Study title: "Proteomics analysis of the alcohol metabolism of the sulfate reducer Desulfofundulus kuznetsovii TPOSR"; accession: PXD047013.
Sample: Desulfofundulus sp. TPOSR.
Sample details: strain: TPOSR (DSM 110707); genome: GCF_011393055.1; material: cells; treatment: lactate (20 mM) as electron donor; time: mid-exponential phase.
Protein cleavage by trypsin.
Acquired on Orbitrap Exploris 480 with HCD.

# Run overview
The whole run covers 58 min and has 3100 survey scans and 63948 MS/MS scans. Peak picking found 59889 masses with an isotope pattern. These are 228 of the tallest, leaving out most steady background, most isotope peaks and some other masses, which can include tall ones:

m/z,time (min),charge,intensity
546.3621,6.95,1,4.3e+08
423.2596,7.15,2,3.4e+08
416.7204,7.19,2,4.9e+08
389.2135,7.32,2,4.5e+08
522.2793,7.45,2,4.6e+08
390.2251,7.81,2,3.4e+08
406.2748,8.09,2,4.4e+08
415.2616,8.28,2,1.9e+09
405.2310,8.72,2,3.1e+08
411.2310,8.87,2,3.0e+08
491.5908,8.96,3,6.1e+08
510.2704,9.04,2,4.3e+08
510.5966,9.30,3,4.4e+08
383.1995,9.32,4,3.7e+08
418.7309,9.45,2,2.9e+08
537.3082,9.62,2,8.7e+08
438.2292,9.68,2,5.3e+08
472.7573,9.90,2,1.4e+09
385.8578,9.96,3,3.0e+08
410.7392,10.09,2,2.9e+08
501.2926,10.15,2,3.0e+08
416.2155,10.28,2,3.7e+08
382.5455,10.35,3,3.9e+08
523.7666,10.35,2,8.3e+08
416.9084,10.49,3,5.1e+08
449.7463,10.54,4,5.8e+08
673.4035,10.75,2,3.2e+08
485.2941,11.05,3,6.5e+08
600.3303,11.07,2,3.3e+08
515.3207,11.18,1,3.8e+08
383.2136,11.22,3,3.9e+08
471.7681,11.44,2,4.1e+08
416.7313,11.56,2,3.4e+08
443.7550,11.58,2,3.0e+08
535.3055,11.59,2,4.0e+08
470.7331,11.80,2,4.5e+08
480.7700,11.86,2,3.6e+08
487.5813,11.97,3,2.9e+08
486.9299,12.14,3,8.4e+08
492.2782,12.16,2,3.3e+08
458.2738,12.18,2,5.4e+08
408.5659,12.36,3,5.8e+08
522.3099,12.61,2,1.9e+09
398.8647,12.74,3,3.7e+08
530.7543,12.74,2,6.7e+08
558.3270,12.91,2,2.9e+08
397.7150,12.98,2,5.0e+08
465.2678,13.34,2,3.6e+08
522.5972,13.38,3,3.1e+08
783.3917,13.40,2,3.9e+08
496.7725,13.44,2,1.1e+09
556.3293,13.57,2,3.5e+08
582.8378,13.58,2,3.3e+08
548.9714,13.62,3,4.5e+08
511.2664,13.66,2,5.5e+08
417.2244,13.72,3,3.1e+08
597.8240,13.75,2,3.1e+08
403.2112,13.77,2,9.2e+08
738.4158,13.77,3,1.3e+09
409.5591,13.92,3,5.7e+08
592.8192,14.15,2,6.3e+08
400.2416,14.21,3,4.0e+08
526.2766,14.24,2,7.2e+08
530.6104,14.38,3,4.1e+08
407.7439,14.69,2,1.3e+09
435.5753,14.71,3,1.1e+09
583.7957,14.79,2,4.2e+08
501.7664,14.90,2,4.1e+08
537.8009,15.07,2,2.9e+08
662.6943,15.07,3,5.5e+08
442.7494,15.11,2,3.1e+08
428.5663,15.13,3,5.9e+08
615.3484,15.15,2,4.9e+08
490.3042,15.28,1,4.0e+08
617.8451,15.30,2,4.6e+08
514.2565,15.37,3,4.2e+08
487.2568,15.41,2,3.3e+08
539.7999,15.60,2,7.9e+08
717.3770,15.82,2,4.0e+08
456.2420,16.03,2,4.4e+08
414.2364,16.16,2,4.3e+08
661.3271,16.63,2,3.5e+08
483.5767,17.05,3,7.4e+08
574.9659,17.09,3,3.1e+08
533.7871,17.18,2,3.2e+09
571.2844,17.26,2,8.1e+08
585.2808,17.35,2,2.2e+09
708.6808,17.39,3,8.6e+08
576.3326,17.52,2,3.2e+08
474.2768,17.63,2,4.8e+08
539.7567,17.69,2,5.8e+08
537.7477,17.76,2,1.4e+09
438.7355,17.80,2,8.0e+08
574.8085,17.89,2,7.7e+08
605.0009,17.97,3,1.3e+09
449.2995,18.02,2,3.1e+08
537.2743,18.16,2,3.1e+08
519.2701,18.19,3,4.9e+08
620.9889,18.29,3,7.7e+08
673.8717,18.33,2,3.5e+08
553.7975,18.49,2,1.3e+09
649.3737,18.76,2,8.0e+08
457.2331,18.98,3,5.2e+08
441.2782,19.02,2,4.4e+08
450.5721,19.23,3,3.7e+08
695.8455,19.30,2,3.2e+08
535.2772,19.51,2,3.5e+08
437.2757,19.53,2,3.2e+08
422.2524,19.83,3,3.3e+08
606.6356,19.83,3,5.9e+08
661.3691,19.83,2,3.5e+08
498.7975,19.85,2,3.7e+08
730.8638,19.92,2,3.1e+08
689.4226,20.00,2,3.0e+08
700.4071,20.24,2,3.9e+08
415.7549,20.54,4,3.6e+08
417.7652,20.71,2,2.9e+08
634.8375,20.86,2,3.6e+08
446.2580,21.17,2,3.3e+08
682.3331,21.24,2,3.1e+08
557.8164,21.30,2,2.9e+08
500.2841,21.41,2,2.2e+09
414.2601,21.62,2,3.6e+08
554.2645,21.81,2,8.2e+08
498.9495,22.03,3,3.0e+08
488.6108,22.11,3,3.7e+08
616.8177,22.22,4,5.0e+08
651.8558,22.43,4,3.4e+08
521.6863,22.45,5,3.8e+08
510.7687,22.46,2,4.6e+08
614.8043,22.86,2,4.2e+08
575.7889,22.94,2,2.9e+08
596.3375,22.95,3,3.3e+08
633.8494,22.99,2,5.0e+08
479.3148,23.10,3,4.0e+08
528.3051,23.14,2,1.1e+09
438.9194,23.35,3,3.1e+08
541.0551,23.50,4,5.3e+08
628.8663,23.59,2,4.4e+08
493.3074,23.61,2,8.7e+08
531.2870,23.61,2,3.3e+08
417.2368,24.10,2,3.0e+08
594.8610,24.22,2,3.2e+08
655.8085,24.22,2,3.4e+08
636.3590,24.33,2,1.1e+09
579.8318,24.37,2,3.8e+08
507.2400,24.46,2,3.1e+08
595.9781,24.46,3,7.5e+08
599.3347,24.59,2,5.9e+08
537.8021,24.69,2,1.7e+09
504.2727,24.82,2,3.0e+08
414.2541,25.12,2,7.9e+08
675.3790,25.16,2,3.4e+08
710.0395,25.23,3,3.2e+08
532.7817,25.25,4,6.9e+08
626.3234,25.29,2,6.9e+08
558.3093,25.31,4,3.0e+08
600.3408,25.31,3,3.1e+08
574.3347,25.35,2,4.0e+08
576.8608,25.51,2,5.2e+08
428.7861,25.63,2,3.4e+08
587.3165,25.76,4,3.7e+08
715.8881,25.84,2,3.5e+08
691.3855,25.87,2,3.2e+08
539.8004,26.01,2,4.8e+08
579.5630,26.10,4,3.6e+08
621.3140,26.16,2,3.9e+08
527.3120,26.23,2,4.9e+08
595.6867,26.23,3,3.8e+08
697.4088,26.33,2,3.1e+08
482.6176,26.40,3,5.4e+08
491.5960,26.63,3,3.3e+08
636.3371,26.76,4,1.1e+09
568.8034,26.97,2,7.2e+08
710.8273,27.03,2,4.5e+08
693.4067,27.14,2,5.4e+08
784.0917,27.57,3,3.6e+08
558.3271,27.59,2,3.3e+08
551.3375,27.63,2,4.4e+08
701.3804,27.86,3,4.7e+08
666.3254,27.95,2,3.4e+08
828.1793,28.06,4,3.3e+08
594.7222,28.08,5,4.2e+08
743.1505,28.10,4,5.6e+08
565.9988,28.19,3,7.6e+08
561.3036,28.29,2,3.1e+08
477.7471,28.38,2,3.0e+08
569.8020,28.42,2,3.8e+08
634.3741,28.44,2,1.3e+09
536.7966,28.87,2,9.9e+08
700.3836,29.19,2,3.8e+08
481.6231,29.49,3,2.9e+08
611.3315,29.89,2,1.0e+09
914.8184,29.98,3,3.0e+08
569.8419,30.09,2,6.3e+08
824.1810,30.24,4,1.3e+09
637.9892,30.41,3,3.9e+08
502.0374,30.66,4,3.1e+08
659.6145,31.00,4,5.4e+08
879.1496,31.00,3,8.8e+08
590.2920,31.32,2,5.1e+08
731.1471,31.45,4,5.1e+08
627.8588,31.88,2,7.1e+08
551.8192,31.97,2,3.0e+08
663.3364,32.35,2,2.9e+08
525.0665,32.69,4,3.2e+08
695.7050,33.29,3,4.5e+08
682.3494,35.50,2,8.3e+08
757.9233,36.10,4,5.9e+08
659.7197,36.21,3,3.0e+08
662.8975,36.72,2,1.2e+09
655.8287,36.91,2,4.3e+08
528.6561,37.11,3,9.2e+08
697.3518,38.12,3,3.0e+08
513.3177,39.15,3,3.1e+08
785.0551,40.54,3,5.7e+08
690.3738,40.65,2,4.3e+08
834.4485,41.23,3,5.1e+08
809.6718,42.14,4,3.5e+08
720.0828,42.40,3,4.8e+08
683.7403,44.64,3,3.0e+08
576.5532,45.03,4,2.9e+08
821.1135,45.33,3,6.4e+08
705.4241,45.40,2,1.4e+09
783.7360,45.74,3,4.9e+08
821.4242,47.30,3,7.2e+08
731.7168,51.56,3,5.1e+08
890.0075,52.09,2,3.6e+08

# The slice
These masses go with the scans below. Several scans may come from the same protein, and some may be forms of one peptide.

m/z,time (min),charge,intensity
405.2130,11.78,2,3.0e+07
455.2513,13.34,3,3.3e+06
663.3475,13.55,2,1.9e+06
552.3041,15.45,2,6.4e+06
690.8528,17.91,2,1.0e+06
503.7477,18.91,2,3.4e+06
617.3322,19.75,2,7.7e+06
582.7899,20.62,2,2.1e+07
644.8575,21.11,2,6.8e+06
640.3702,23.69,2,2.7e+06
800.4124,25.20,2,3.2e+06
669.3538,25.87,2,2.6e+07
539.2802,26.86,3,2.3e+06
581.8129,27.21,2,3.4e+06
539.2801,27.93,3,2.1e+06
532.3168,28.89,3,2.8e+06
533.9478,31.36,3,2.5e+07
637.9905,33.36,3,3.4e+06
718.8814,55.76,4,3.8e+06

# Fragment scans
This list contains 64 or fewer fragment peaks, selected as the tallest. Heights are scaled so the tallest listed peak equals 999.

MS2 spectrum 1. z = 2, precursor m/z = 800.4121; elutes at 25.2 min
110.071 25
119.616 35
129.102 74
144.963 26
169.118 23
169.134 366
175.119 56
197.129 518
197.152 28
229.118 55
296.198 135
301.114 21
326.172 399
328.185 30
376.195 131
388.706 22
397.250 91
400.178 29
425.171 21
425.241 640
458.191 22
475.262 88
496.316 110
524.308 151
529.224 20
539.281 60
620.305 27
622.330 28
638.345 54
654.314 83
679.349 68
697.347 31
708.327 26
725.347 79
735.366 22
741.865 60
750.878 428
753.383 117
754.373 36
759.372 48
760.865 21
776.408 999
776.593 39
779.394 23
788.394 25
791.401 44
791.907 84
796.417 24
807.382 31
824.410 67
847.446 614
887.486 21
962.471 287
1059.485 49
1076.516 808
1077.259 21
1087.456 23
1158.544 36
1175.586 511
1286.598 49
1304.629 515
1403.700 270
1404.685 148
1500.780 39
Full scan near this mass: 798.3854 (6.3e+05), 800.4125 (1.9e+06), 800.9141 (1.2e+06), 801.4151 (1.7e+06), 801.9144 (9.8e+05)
Likeliest peptide: VPVEVNDAPGFVSNR 99%
Interpreted peaks:
y7	776.408
y10	1076.516
b4	425.241
y8	847.446
b2	197.129
y12	1304.629
y11	1175.586
y14++	750.878
PVE internal	326.172
a2	169.134
y9	962.471
y13	1403.700
b5	524.308
b3	296.198
y3	376.195
b7	753.383
a5	496.316
y4	475.262
parent-NH3++	791.907
PVEVND internal	654.314
y6	679.349
b8	824.410
PVEVN internal	539.281
y14-H2O++	741.865
y1	175.119
VE internal	229.118
b6	638.345
y10-NH3	1059.485
y7-NH3	759.372
parent-H2O++	791.401
b8-NH3	807.382
y5	622.330
y7++	388.706
b7-H2O	735.366
EVND internal	458.191
NDA internal	301.114

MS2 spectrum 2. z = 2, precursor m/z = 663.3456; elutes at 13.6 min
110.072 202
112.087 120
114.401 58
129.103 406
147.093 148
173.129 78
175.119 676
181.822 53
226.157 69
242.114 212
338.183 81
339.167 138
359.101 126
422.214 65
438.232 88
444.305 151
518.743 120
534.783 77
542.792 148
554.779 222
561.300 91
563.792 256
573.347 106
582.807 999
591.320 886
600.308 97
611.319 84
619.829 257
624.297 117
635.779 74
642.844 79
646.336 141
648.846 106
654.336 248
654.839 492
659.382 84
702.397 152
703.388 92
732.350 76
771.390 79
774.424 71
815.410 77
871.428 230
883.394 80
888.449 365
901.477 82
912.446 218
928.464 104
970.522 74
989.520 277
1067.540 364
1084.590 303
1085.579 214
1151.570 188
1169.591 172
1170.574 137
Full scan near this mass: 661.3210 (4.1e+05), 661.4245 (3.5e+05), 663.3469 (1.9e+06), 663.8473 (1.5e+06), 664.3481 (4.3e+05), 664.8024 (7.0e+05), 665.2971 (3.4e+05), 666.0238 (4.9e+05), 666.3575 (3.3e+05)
Likeliest peptide: SGPPVGEEEIRR 99%
Interpreted peaks:
y10-NH3++	582.807
y10++	591.320
y1	175.119
parent-NH3++	654.839
y7	888.449
y9-NH3	1067.540
y9	1084.590
y11++	619.829
parent-H2O++	654.336
y7-NH3	871.428
b3	242.114
b11	1151.570
y5	702.397
y3	444.305
y9++	542.792
b4	339.167
R-NH3 immonium	112.087
b7	624.297
y4	573.347
b5	438.232
y11-NH3++	611.319

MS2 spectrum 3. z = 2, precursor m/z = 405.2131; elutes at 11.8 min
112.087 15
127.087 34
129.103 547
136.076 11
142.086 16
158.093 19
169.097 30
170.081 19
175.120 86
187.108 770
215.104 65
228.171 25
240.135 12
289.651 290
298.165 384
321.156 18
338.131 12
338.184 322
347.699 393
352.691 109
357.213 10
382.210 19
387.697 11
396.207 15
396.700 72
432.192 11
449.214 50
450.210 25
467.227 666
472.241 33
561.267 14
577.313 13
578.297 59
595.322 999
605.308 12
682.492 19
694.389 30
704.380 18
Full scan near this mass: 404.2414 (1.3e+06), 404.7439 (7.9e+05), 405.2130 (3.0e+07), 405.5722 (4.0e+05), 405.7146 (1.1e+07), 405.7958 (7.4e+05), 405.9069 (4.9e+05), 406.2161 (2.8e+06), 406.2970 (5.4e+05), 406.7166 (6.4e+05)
Likeliest peptide: no reliable match

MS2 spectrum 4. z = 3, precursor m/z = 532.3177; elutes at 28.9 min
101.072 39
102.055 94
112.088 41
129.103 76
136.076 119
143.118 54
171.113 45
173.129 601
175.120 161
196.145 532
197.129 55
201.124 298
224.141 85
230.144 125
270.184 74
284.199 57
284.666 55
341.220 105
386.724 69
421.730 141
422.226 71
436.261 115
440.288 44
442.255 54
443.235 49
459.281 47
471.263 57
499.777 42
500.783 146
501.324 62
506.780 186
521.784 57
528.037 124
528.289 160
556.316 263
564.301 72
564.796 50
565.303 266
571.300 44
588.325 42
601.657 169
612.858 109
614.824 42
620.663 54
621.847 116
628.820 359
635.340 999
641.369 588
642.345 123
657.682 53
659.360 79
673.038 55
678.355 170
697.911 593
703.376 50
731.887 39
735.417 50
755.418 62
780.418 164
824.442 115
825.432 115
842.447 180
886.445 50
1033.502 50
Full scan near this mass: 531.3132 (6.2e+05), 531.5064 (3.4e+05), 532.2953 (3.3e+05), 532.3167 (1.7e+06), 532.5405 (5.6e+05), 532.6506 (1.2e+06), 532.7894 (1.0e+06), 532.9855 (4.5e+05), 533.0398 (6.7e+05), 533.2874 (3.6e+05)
Likeliest peptide: TVIGLVAVPEDGRLR 99%
Interpreted peaks:
a2	173.129
y13++	697.911
y12++	641.369
b2	201.124
y10++	556.316
y9++	506.780
y7	842.447
y1	175.120
y7++	421.730
y7-H2O	824.442
y7-NH3	825.432
y11++	612.858
GLVA internal	341.220
E immonium	102.055
VIG internal	270.184
y4	501.324
IGL internal	284.199
y8++	471.263
R-NH3 immonium	112.088

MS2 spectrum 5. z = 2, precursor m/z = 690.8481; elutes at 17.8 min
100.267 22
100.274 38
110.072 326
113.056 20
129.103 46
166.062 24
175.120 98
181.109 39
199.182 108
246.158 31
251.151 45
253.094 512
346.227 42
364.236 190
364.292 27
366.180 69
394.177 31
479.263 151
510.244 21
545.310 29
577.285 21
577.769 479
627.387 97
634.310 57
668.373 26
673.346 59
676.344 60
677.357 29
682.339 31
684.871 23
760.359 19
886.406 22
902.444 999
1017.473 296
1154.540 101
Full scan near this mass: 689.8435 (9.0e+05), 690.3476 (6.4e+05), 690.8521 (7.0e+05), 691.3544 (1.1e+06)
Likeliest peptide: IIHDPEMAAVER 90%
Interpreted peaks:
y8	902.444
HD internal	253.094
y10++	577.769
H immonium	110.072
y9	1017.473
b3	364.236
b4	479.263
a2	199.182
y10	1154.540
y1	175.120
IHD internal	366.180
y6	676.344
y11++	634.310
IH internal	251.151
b3-H2O	346.227
parent-NH3++	682.339
y5	545.310

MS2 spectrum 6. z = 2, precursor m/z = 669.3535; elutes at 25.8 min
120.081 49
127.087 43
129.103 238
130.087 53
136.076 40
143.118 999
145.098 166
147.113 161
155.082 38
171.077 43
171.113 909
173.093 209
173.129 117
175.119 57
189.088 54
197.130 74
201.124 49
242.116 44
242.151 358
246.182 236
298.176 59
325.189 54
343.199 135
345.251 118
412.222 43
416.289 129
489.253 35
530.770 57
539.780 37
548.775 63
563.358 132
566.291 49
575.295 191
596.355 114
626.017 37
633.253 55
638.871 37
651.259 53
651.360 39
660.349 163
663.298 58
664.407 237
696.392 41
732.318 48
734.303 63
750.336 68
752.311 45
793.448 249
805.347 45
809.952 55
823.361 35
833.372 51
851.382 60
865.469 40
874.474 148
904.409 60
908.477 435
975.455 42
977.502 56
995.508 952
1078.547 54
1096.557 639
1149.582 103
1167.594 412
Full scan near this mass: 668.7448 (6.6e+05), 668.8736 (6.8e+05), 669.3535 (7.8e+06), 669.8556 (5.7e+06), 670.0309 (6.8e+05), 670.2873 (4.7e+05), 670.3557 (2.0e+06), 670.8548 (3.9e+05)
Likeliest peptide: GLATSDETFAVVK 99%
Interpreted peaks:
a2	143.118
y9	995.508
b2	171.113
y10	1096.557
y8	908.477
y11	1167.594
b3	242.151
y7	793.448
y1-H2O	129.103
y6	664.407
y2	246.182
AT internal	173.093
y11-H2O++	575.295
AT-CO internal	145.098
parent-H2O++	660.349
y1	147.113
b4	343.199
y5	563.358
y4	416.289
y3	345.251
y11-H2O	1149.582
b9-H2O	904.409
y9-H2O	977.502
b4-H2O	325.189
TS internal	189.088
y10-H2O	1078.547
y1-NH3	130.087
F immonium	120.081
b5-H2O	412.222
TS-H2O internal	171.077
b10-H2O	975.455
AT-H2O internal	155.082
y10-H2O++	539.780
y9-H2O++	489.253

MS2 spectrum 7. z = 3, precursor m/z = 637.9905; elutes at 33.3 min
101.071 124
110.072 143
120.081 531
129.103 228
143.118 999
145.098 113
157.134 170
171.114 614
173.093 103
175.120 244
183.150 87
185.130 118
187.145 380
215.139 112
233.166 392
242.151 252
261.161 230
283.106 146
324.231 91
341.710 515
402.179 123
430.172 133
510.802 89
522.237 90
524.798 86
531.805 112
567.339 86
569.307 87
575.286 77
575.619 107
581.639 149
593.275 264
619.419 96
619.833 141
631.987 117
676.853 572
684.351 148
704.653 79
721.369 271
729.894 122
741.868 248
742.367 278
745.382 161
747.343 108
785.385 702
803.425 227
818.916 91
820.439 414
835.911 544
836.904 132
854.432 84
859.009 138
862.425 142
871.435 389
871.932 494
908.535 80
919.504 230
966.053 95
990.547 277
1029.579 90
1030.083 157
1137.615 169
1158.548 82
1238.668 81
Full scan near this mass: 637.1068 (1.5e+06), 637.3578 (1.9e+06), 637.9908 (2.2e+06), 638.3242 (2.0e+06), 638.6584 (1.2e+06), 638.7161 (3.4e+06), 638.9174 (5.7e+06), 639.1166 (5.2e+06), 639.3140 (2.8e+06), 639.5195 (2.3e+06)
Compared with scan 6, the neutral mass is about 574.26 Da heavier. Recurring here: that scan's b2 and b3. Moved by the same mass: scan 6's y1 to 721.369 (y6 here), y2 to 820.439 (y7 here), y3 to 919.504 (y8 here), y4 to 990.547 (y9 here), y5 to 1137.615 (y10 here).
Likeliest peptide: GLATSDETFAVVKAMSER 99%
Interpreted peaks:
a2	143.118
y14++	785.385
b2	171.114
y15++	835.911
F immonium	120.081
y16++ M+1	871.932
y7	820.439
y16++	871.435
y13++ M+1	742.367
y9	990.547
y6	721.369
y5	593.275
b3	242.151
y13++	741.868
y1	175.120
y8	919.504
LA-CO internal	157.134
y10	1137.615
y12++	684.351
y16-H2O++	862.425
y11++	619.833
LA internal	185.130
parent-H2O+++	631.987
AT-CO internal	145.098
AT internal	173.093
y4	522.237
y10++	569.307
y11	1238.668

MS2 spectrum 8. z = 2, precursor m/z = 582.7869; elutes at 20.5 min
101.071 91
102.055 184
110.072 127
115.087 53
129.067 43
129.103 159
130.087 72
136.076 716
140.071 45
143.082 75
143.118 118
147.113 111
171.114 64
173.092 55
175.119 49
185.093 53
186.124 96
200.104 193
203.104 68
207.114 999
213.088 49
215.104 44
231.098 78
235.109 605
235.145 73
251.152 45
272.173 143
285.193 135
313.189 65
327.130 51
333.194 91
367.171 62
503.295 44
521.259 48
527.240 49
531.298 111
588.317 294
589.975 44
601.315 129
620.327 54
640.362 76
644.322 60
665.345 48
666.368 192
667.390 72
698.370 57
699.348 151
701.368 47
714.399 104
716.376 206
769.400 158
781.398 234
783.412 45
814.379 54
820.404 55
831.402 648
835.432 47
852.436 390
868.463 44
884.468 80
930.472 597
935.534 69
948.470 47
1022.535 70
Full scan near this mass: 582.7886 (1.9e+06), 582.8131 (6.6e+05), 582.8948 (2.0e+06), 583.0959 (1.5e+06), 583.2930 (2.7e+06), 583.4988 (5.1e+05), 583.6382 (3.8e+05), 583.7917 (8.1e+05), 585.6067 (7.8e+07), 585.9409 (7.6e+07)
Likeliest peptide: none found

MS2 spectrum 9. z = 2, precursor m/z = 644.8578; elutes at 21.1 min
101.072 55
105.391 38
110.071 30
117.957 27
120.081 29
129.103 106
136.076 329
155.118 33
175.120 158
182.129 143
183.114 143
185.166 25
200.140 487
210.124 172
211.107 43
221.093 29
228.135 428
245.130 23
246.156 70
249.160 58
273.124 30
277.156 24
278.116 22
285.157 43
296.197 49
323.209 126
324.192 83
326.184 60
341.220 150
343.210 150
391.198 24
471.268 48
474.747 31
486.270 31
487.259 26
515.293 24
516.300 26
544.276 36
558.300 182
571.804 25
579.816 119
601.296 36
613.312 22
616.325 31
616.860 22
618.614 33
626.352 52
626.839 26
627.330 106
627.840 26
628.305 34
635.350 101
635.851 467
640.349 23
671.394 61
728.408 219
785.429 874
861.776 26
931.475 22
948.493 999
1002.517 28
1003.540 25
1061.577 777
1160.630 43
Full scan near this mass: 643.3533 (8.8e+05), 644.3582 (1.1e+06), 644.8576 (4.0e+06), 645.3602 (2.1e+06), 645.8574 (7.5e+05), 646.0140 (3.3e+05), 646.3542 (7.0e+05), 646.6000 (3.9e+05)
Likeliest peptide: QVIYGGLSQPAR 99%
Interpreted peaks:
y9	948.493
y8	785.429
y10	1061.577
a2	200.140
parent-H2O++	635.851
b2	228.135
Y immonium	136.076
y7	728.408
y5	558.300
b2-H2O	210.124
y1	175.120
b3	341.220
y3	343.210
b3-H2O	323.209
b3-NH3	324.192
y2	246.156
y3-NH3	326.184
IY-CO internal	249.160
a1	101.072
y4	471.268
b2-NH3	211.107
b6-NH3	601.296
b5-NH3	544.276
b4-H2O	486.270
y9++	474.747
YG internal	221.093
b4-NH3	487.259
IY internal	277.156
IYGG internal	391.198
y9-NH3	931.475
YGG internal	278.116

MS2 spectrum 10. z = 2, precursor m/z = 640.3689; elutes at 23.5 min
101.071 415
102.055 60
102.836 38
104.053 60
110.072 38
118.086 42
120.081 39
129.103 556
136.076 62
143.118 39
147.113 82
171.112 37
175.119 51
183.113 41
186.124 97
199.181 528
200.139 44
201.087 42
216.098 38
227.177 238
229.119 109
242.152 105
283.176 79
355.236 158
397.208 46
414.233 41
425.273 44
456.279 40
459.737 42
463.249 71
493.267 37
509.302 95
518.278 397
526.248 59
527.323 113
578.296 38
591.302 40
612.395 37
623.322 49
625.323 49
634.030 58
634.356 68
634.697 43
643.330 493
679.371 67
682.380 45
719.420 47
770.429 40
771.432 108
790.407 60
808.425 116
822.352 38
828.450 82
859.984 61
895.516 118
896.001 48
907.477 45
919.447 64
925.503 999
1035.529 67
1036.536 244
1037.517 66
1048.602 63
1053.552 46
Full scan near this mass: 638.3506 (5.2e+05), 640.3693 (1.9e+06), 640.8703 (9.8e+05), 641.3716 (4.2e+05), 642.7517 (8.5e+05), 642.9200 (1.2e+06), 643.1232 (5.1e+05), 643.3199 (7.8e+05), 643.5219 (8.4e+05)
Likeliest peptide: IIQPGKPGLEEV 99%
Interpreted peaks:
y9	925.503
a2	199.181
y6	643.330
Q immonium	101.071
y10-H2O++	518.278
y10-NH3	1036.536
b2	227.177
b3	355.236
y2-H2O	229.119
y7	771.432
IQ internal	242.152
GK internal	186.124
b5	509.302
y8	828.450
PGK internal	283.176
y9++	463.249
E immonium	102.055
PGLEE internal	526.248
y6-H2O	625.323
PGLE internal	397.208
y10	1053.552
y9-H2O	907.477
y1	118.086
GL-CO internal	143.118
GL internal	171.112

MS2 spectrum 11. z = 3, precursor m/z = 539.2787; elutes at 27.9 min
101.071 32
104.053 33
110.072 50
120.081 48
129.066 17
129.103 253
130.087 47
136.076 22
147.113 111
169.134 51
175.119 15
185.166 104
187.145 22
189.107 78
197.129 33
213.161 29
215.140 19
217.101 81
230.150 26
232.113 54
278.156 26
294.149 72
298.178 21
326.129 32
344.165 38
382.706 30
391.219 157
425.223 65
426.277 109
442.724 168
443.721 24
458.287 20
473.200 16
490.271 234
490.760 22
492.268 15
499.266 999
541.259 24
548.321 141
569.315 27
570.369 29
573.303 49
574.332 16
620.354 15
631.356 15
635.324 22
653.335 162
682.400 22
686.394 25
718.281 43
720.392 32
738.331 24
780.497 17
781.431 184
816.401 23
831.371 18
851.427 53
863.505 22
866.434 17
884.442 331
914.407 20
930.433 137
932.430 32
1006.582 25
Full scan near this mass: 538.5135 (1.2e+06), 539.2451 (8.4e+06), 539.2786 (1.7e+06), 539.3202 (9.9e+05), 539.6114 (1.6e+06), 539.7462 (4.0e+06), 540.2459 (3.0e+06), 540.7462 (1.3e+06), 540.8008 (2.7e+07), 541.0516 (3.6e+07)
Likeliest peptide: VIGMHFMNPVPVM[Oxidation]K 90%
Interpreted peaks:
y1-H2O	129.103
y4	490.271
b12-NH3++	653.335
b8	930.433
y1	147.113
a2	185.166
y2	294.149
H immonium	110.072
F immonium	120.081
y1-NH3	130.087
PVM[Oxidation] internal	344.165
M immonium	104.053
GMH internal	326.129
b2	213.161
y2-CH4SO	230.150
y6	686.394
b7	816.401
GMHF internal	473.200

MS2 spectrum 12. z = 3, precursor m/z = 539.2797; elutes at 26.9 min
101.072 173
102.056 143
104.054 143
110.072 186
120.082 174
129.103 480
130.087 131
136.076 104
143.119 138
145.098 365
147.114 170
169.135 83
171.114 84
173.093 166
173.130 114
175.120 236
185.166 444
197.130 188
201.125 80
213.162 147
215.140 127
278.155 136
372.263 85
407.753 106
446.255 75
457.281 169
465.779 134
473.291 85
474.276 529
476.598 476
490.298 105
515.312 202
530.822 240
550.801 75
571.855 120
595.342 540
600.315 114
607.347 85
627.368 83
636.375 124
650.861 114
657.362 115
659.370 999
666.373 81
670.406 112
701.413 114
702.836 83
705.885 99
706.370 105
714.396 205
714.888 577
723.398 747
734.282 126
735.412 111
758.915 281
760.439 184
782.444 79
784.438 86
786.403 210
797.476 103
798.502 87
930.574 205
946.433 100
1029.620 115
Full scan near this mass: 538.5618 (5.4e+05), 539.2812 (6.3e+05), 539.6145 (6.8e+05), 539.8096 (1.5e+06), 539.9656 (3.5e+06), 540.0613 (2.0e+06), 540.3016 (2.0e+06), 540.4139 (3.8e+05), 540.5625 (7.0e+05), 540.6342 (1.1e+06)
Likeliest peptide: VIGM[Oxidation]HFMNPVPVMK 70% / VIGMHFM[Oxidation]NPVPVMK 30%
Interpreted peaks under the best match:
y4	474.276
y1-H2O	129.103
a2	185.166
H immonium	110.072
F immonium	120.082
y1	147.114
b2	213.162
M immonium	104.054
y2	278.155
y1-NH3	130.087
y10++	600.315
y6	670.406
b8	946.433
y7	784.438

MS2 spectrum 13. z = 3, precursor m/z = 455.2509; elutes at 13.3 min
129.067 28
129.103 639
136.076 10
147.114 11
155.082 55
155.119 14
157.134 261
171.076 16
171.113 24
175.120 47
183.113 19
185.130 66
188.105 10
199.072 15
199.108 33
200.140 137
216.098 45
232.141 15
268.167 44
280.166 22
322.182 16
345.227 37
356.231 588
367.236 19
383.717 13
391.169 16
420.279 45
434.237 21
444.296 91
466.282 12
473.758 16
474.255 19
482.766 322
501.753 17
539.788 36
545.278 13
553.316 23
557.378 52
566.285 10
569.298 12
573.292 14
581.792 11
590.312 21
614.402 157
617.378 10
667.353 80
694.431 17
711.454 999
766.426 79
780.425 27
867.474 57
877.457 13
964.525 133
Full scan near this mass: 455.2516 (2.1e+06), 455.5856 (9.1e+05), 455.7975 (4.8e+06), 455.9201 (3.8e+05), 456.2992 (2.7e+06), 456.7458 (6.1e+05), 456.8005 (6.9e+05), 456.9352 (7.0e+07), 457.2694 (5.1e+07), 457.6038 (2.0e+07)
Likeliest peptide: no reliable match

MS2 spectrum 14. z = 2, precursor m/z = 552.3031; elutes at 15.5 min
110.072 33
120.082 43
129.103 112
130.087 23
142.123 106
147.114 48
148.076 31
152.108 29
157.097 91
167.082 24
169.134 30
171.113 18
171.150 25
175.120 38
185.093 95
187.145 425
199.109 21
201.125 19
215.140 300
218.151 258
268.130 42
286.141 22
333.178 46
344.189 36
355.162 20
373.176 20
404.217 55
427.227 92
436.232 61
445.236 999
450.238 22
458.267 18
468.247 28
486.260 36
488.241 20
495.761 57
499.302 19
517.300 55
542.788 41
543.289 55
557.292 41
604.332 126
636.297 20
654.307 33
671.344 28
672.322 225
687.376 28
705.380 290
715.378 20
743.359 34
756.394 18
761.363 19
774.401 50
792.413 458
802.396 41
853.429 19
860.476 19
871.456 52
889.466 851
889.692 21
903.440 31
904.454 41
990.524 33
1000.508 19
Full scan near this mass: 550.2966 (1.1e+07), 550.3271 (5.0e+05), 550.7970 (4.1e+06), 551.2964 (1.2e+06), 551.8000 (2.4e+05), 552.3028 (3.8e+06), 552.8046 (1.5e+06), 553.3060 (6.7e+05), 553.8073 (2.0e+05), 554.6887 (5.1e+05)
Likeliest peptide: ITPSTSLADAK 99%
Interpreted peaks:
y9++	445.236
y9	889.466
y8	792.413
a2	187.145
b2	215.140
y7	705.380
y2	218.151
y6	604.332
y1-H2O	129.103
PS internal	185.093
PS-CO internal	157.097
y9-H2O++	436.232
y10++	495.761
y5	517.300
y4	404.217
y9-H2O	871.456
y8-H2O	774.401
y1	147.114
y3	333.178
TPS-H2O internal	268.130
PSTSLA internal	557.292
PSTSL internal	486.260
y7-H2O++	344.189
y7-H2O	687.376
PS-H2O internal	167.082
y1-NH3	130.087
TPS internal	286.141
TP internal	199.109
PSTS internal	373.176
y2-NH3	201.125
TP-CO internal	171.113

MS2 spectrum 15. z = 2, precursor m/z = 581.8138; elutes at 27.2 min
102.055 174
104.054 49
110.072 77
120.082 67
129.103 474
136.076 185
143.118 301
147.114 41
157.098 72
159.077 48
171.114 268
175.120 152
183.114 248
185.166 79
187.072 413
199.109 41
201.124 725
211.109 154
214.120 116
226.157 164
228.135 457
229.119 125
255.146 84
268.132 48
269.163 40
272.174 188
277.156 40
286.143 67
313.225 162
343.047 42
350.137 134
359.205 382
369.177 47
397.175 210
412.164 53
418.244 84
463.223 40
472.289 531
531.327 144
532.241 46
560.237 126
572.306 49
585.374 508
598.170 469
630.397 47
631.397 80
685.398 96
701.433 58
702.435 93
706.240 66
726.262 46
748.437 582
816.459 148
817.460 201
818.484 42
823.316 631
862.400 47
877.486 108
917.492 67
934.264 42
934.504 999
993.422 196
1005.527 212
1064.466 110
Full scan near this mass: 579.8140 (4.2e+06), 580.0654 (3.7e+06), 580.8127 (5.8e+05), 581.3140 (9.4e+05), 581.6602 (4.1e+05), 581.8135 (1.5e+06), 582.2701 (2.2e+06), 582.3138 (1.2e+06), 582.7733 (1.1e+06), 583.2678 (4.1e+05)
Likeliest peptide: EVGEYLLSPR 99%
Interpreted peaks:
y8	934.504
a2	201.124
y6	748.437
y4	472.289
y5	585.374
VG-CO internal	129.103
GE internal	187.072
y3	359.205
b4-H2O	397.175
y2	272.174
Y immonium	136.076
a1	102.055
b2-H2O	211.109
y1	175.120
GEY internal	350.137
b5-H2O	560.237
b2	229.119
y7	877.486
y2-NH3	255.146
VG internal	157.098
b3	286.143
GE-CO internal	159.077
b3-H2O	268.132
YL internal	277.156
GEYL internal	463.223

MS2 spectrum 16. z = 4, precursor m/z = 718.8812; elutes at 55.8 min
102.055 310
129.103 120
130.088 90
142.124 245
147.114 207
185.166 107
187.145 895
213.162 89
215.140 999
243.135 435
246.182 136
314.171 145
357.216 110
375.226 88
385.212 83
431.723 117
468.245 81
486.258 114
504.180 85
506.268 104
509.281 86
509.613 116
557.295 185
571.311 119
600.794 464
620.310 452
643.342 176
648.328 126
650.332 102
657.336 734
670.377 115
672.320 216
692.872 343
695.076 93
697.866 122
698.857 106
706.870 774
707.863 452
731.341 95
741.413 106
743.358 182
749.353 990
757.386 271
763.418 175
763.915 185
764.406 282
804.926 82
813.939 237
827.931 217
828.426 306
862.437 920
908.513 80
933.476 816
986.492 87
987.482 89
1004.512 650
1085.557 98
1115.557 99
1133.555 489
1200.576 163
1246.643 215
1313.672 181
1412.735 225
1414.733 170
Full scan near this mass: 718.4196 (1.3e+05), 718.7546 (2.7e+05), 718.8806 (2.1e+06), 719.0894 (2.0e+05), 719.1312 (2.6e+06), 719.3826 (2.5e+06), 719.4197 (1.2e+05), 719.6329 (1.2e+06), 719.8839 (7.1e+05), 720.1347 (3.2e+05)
Likeliest peptide: ITPSTSLADAKDVDLVIEAAIENMEVK 99%
Interpreted peaks:
b2	215.140
y6	749.353
y7	862.437
a2	187.145
y8	933.476
y9	1004.512
y10	1133.555
y5	620.310
b14++	707.863
IE internal	243.135
E immonium	102.055
b15++	764.406
b16++	813.939
y11	1246.643
y1	147.114
PSTSLA internal	557.295
IEA internal	314.171
y2	246.182
y1-H2O	129.103
y7++	431.723
PSTSL internal	486.258
y3-H2O	357.216
LV-CO internal	185.166
b14-H2O++	698.857
y4	506.268
y10-H2O	1115.557
y6-H2O	731.341
y1-NH3	130.088
LV internal	213.162
y9-NH3	987.482
y3	375.226
y9-H2O	986.492
ENME internal	504.180
IEAA internal	385.212
b16-H2O++	804.926

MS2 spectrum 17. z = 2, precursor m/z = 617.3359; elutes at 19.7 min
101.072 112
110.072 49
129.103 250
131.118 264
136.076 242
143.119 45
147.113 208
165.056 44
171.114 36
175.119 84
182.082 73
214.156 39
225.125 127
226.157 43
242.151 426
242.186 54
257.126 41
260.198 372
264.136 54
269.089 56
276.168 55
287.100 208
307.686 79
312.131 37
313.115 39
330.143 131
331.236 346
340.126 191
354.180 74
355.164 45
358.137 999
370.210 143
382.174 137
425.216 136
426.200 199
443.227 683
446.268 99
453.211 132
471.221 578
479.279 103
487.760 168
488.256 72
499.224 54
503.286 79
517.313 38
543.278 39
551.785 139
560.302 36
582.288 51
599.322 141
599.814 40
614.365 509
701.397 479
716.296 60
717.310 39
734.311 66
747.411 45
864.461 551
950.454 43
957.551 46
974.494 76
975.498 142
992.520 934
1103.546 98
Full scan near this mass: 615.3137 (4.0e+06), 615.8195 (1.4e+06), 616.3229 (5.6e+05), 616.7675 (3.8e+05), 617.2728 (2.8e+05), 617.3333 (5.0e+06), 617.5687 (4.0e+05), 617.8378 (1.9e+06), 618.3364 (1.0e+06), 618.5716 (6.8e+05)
Likeliest peptide: LQQYSPAGLTR 99%
Interpreted peaks:
y9	992.520
y8	864.461
y6	614.365
y7	701.397
b2	242.151
Y immonium	136.076
y9-H2O++	487.760
b3	370.210
y9-NH3	975.498
y10-H2O++	551.785
b2-NH3	225.125
Q immonium	101.072
y10-NH3	1103.546
y1	175.119
y6++	307.686
y9-NH3++	488.256
y2	276.168
GL-CO internal	143.119
QQ internal	257.126
a2	214.156
y5	517.313
GL internal	171.114

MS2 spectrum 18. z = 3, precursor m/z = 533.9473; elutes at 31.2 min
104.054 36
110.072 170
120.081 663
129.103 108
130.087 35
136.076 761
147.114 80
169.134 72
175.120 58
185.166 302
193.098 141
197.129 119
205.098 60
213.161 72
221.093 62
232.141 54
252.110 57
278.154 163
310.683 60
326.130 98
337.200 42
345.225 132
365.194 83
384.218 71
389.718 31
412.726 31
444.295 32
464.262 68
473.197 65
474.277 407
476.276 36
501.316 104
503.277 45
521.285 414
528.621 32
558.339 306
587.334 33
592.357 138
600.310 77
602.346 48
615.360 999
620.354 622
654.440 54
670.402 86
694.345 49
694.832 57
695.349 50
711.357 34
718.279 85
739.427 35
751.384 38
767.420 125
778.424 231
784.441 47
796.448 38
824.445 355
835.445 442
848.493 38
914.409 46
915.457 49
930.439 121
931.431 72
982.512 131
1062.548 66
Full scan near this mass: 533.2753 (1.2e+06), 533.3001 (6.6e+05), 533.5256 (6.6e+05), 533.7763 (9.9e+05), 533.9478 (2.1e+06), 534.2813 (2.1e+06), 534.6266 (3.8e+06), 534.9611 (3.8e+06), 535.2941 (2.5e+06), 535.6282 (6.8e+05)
Compared with scan 11, this peptide measures about 15.99 Da lighter. Recurring here: scan 11's b2, b8 and y1. Shifted by that mass: that scan's y2 to 278.154, y4 to 474.277, y6 to 670.402.
Likeliest peptide: VIGMHFMNPVPVMK 99%
Interpreted peaks:
F immonium	120.081
y4	474.277
a2	185.166
H immonium	110.072
y2	278.154
y7-NH3	767.420
b8	930.439
y1-H2O	129.103
GMH internal	326.130
y6	670.402
y1	147.114
y10++	600.310
b2	213.161
y9	1062.548
GMHF internal	473.197
y12++	694.345
y7	784.441
M immonium	104.054
y1-NH3	130.087
Looks chimeric with: HGGIVGVFGYGGGVIGR, 3+, precursor 534.63. Ions: y1 175.120, y2 232.141, b3 252.110, y3 345.225, b4 365.194, y4 444.295, b5 464.262, y5 501.316, b6 521.285, y6 558.339, y7 615.360, b7 620.354, y8 778.424, b9 824.445, y9 835.445, y10 982.512

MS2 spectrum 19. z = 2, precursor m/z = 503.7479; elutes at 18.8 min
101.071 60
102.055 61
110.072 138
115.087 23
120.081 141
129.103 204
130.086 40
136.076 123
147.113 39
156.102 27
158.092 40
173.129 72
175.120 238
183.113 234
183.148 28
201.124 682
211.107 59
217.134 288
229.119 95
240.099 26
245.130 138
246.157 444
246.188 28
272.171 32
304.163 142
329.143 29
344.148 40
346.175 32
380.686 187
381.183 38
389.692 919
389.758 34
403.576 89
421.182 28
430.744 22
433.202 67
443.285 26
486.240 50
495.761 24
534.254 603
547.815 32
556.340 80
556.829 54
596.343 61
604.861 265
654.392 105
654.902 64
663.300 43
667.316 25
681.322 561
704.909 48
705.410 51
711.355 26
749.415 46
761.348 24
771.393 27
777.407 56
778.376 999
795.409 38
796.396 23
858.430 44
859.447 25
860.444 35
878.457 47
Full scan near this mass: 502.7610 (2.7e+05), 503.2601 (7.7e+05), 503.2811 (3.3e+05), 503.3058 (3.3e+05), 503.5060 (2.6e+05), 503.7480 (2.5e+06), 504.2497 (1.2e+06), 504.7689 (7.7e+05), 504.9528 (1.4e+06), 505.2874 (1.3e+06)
Likeliest peptide: EVPFTEER 99%
Interpreted peaks:
y6	778.376
y6++	389.692
a2	201.124
y4	534.254
y5	681.322
PF-CO internal	217.134
y1	175.120
y6-H2O++	380.686
y2	304.163
F immonium	120.081
PF internal	245.130
b2	229.119
y3	433.202
a1	102.055
b2-H2O	211.107
y1-NH3	158.092
y6-NH3++	381.183
PFT internal	346.175
y6-NH3	761.348

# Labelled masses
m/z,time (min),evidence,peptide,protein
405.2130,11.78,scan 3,unassigned,-
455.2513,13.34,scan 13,unassigned,-
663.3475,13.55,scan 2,SGPPVGEEEIRR,Putative protease (A0A1M6F5E0)
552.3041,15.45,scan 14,ITPSTSLADAK,3-hydroxybutyryl-CoA dehydrogenase (A0A1M6KEN2)
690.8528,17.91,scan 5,IIHDPEMAAVER,Putative protease (A0A1M6F5E0)
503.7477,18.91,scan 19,EVPFTEER,"Murein DD-endopeptidase MepM and murein hydrolase activator NlpD, contain LysM domain (A0A1M6D919)"
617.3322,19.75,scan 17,LQQYSPAGLTR,Putative protease (A0A1M6F5E0)
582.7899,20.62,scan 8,unassigned,-
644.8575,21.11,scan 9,QVIYGGLSQPAR,Cell division protein FtsA (A0A1M6AJ47)
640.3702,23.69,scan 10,IIQPGKPGLEEV,"Murein DD-endopeptidase MepM and murein hydrolase activator NlpD, contain LysM domain (A0A1M6D919)"
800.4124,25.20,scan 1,VPVEVNDAPGFVSNR,3-hydroxybutyryl-CoA dehydrogenase (A0A1M6KEN2)
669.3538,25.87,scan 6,GLATSDETFAVVK,3-hydroxybutyryl-CoA dehydrogenase (A0A1M6KEN2)
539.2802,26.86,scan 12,VIGM[Oxidation]HFMNPVPVMK (site uncertain),3-hydroxybutyryl-CoA dehydrogenase (A0A1M6KEN2)
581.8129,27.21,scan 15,EVGEYLLSPR,Putative protease (A0A1M6F5E0)
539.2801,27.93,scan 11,VIGMHFMNPVPVM[Oxidation]K,3-hydroxybutyryl-CoA dehydrogenase (A0A1M6KEN2)
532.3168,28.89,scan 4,TVIGLVAVPEDGRLR,Cell division protein FtsA (A0A1M6AJ47)
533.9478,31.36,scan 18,VIGMHFMNPVPVMK,3-hydroxybutyryl-CoA dehydrogenase (A0A1M6KEN2)
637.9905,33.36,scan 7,GLATSDETFAVVKAMSER,3-hydroxybutyryl-CoA dehydrogenase (A0A1M6KEN2)
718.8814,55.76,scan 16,ITPSTSLADAKDVDLVIEAAIENMEVK,3-hydroxybutyryl-CoA dehydrogenase (A0A1M6KEN2)

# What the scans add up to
- Scans 1, 6, 7, 11, 12, 14, 16 and 18: 6 peptides of 3-hydroxybutyryl-CoA dehydrogenase (SAMN02745219_02856, A0A1M6KEN2, Desulfofundulus thermosubterraneus). These scans cover residues 71-97, 136-149, 156-173 and 177-191 of its 284 residues.
- Scans 2, 5, 15 and 17: 4 peptides of Putative protease (SAMN02745219_01370, A0A1M6F5E0, Desulfofundulus thermosubterraneus). These scans cover residues 218-227, 588-599, 618-629 and 833-843 of its 851 residues.
- Scans 4 and 9: 2 peptides of Cell division protein FtsA (SAMN02745219_00166, A0A1M6AJ47, Desulfofundulus thermosubterraneus). These scans cover residues 20-34 and 447-458 of its 691 residues.
- Scans 10 and 19: 2 peptides of Murein DD-endopeptidase MepM and murein hydrolase activator NlpD, contain LysM domain (SAMN02745219_00866, A0A1M6D919, Desulfofundulus thermosubterraneus). These scans cover residues 299-306 and 319-330 of its 495 residues.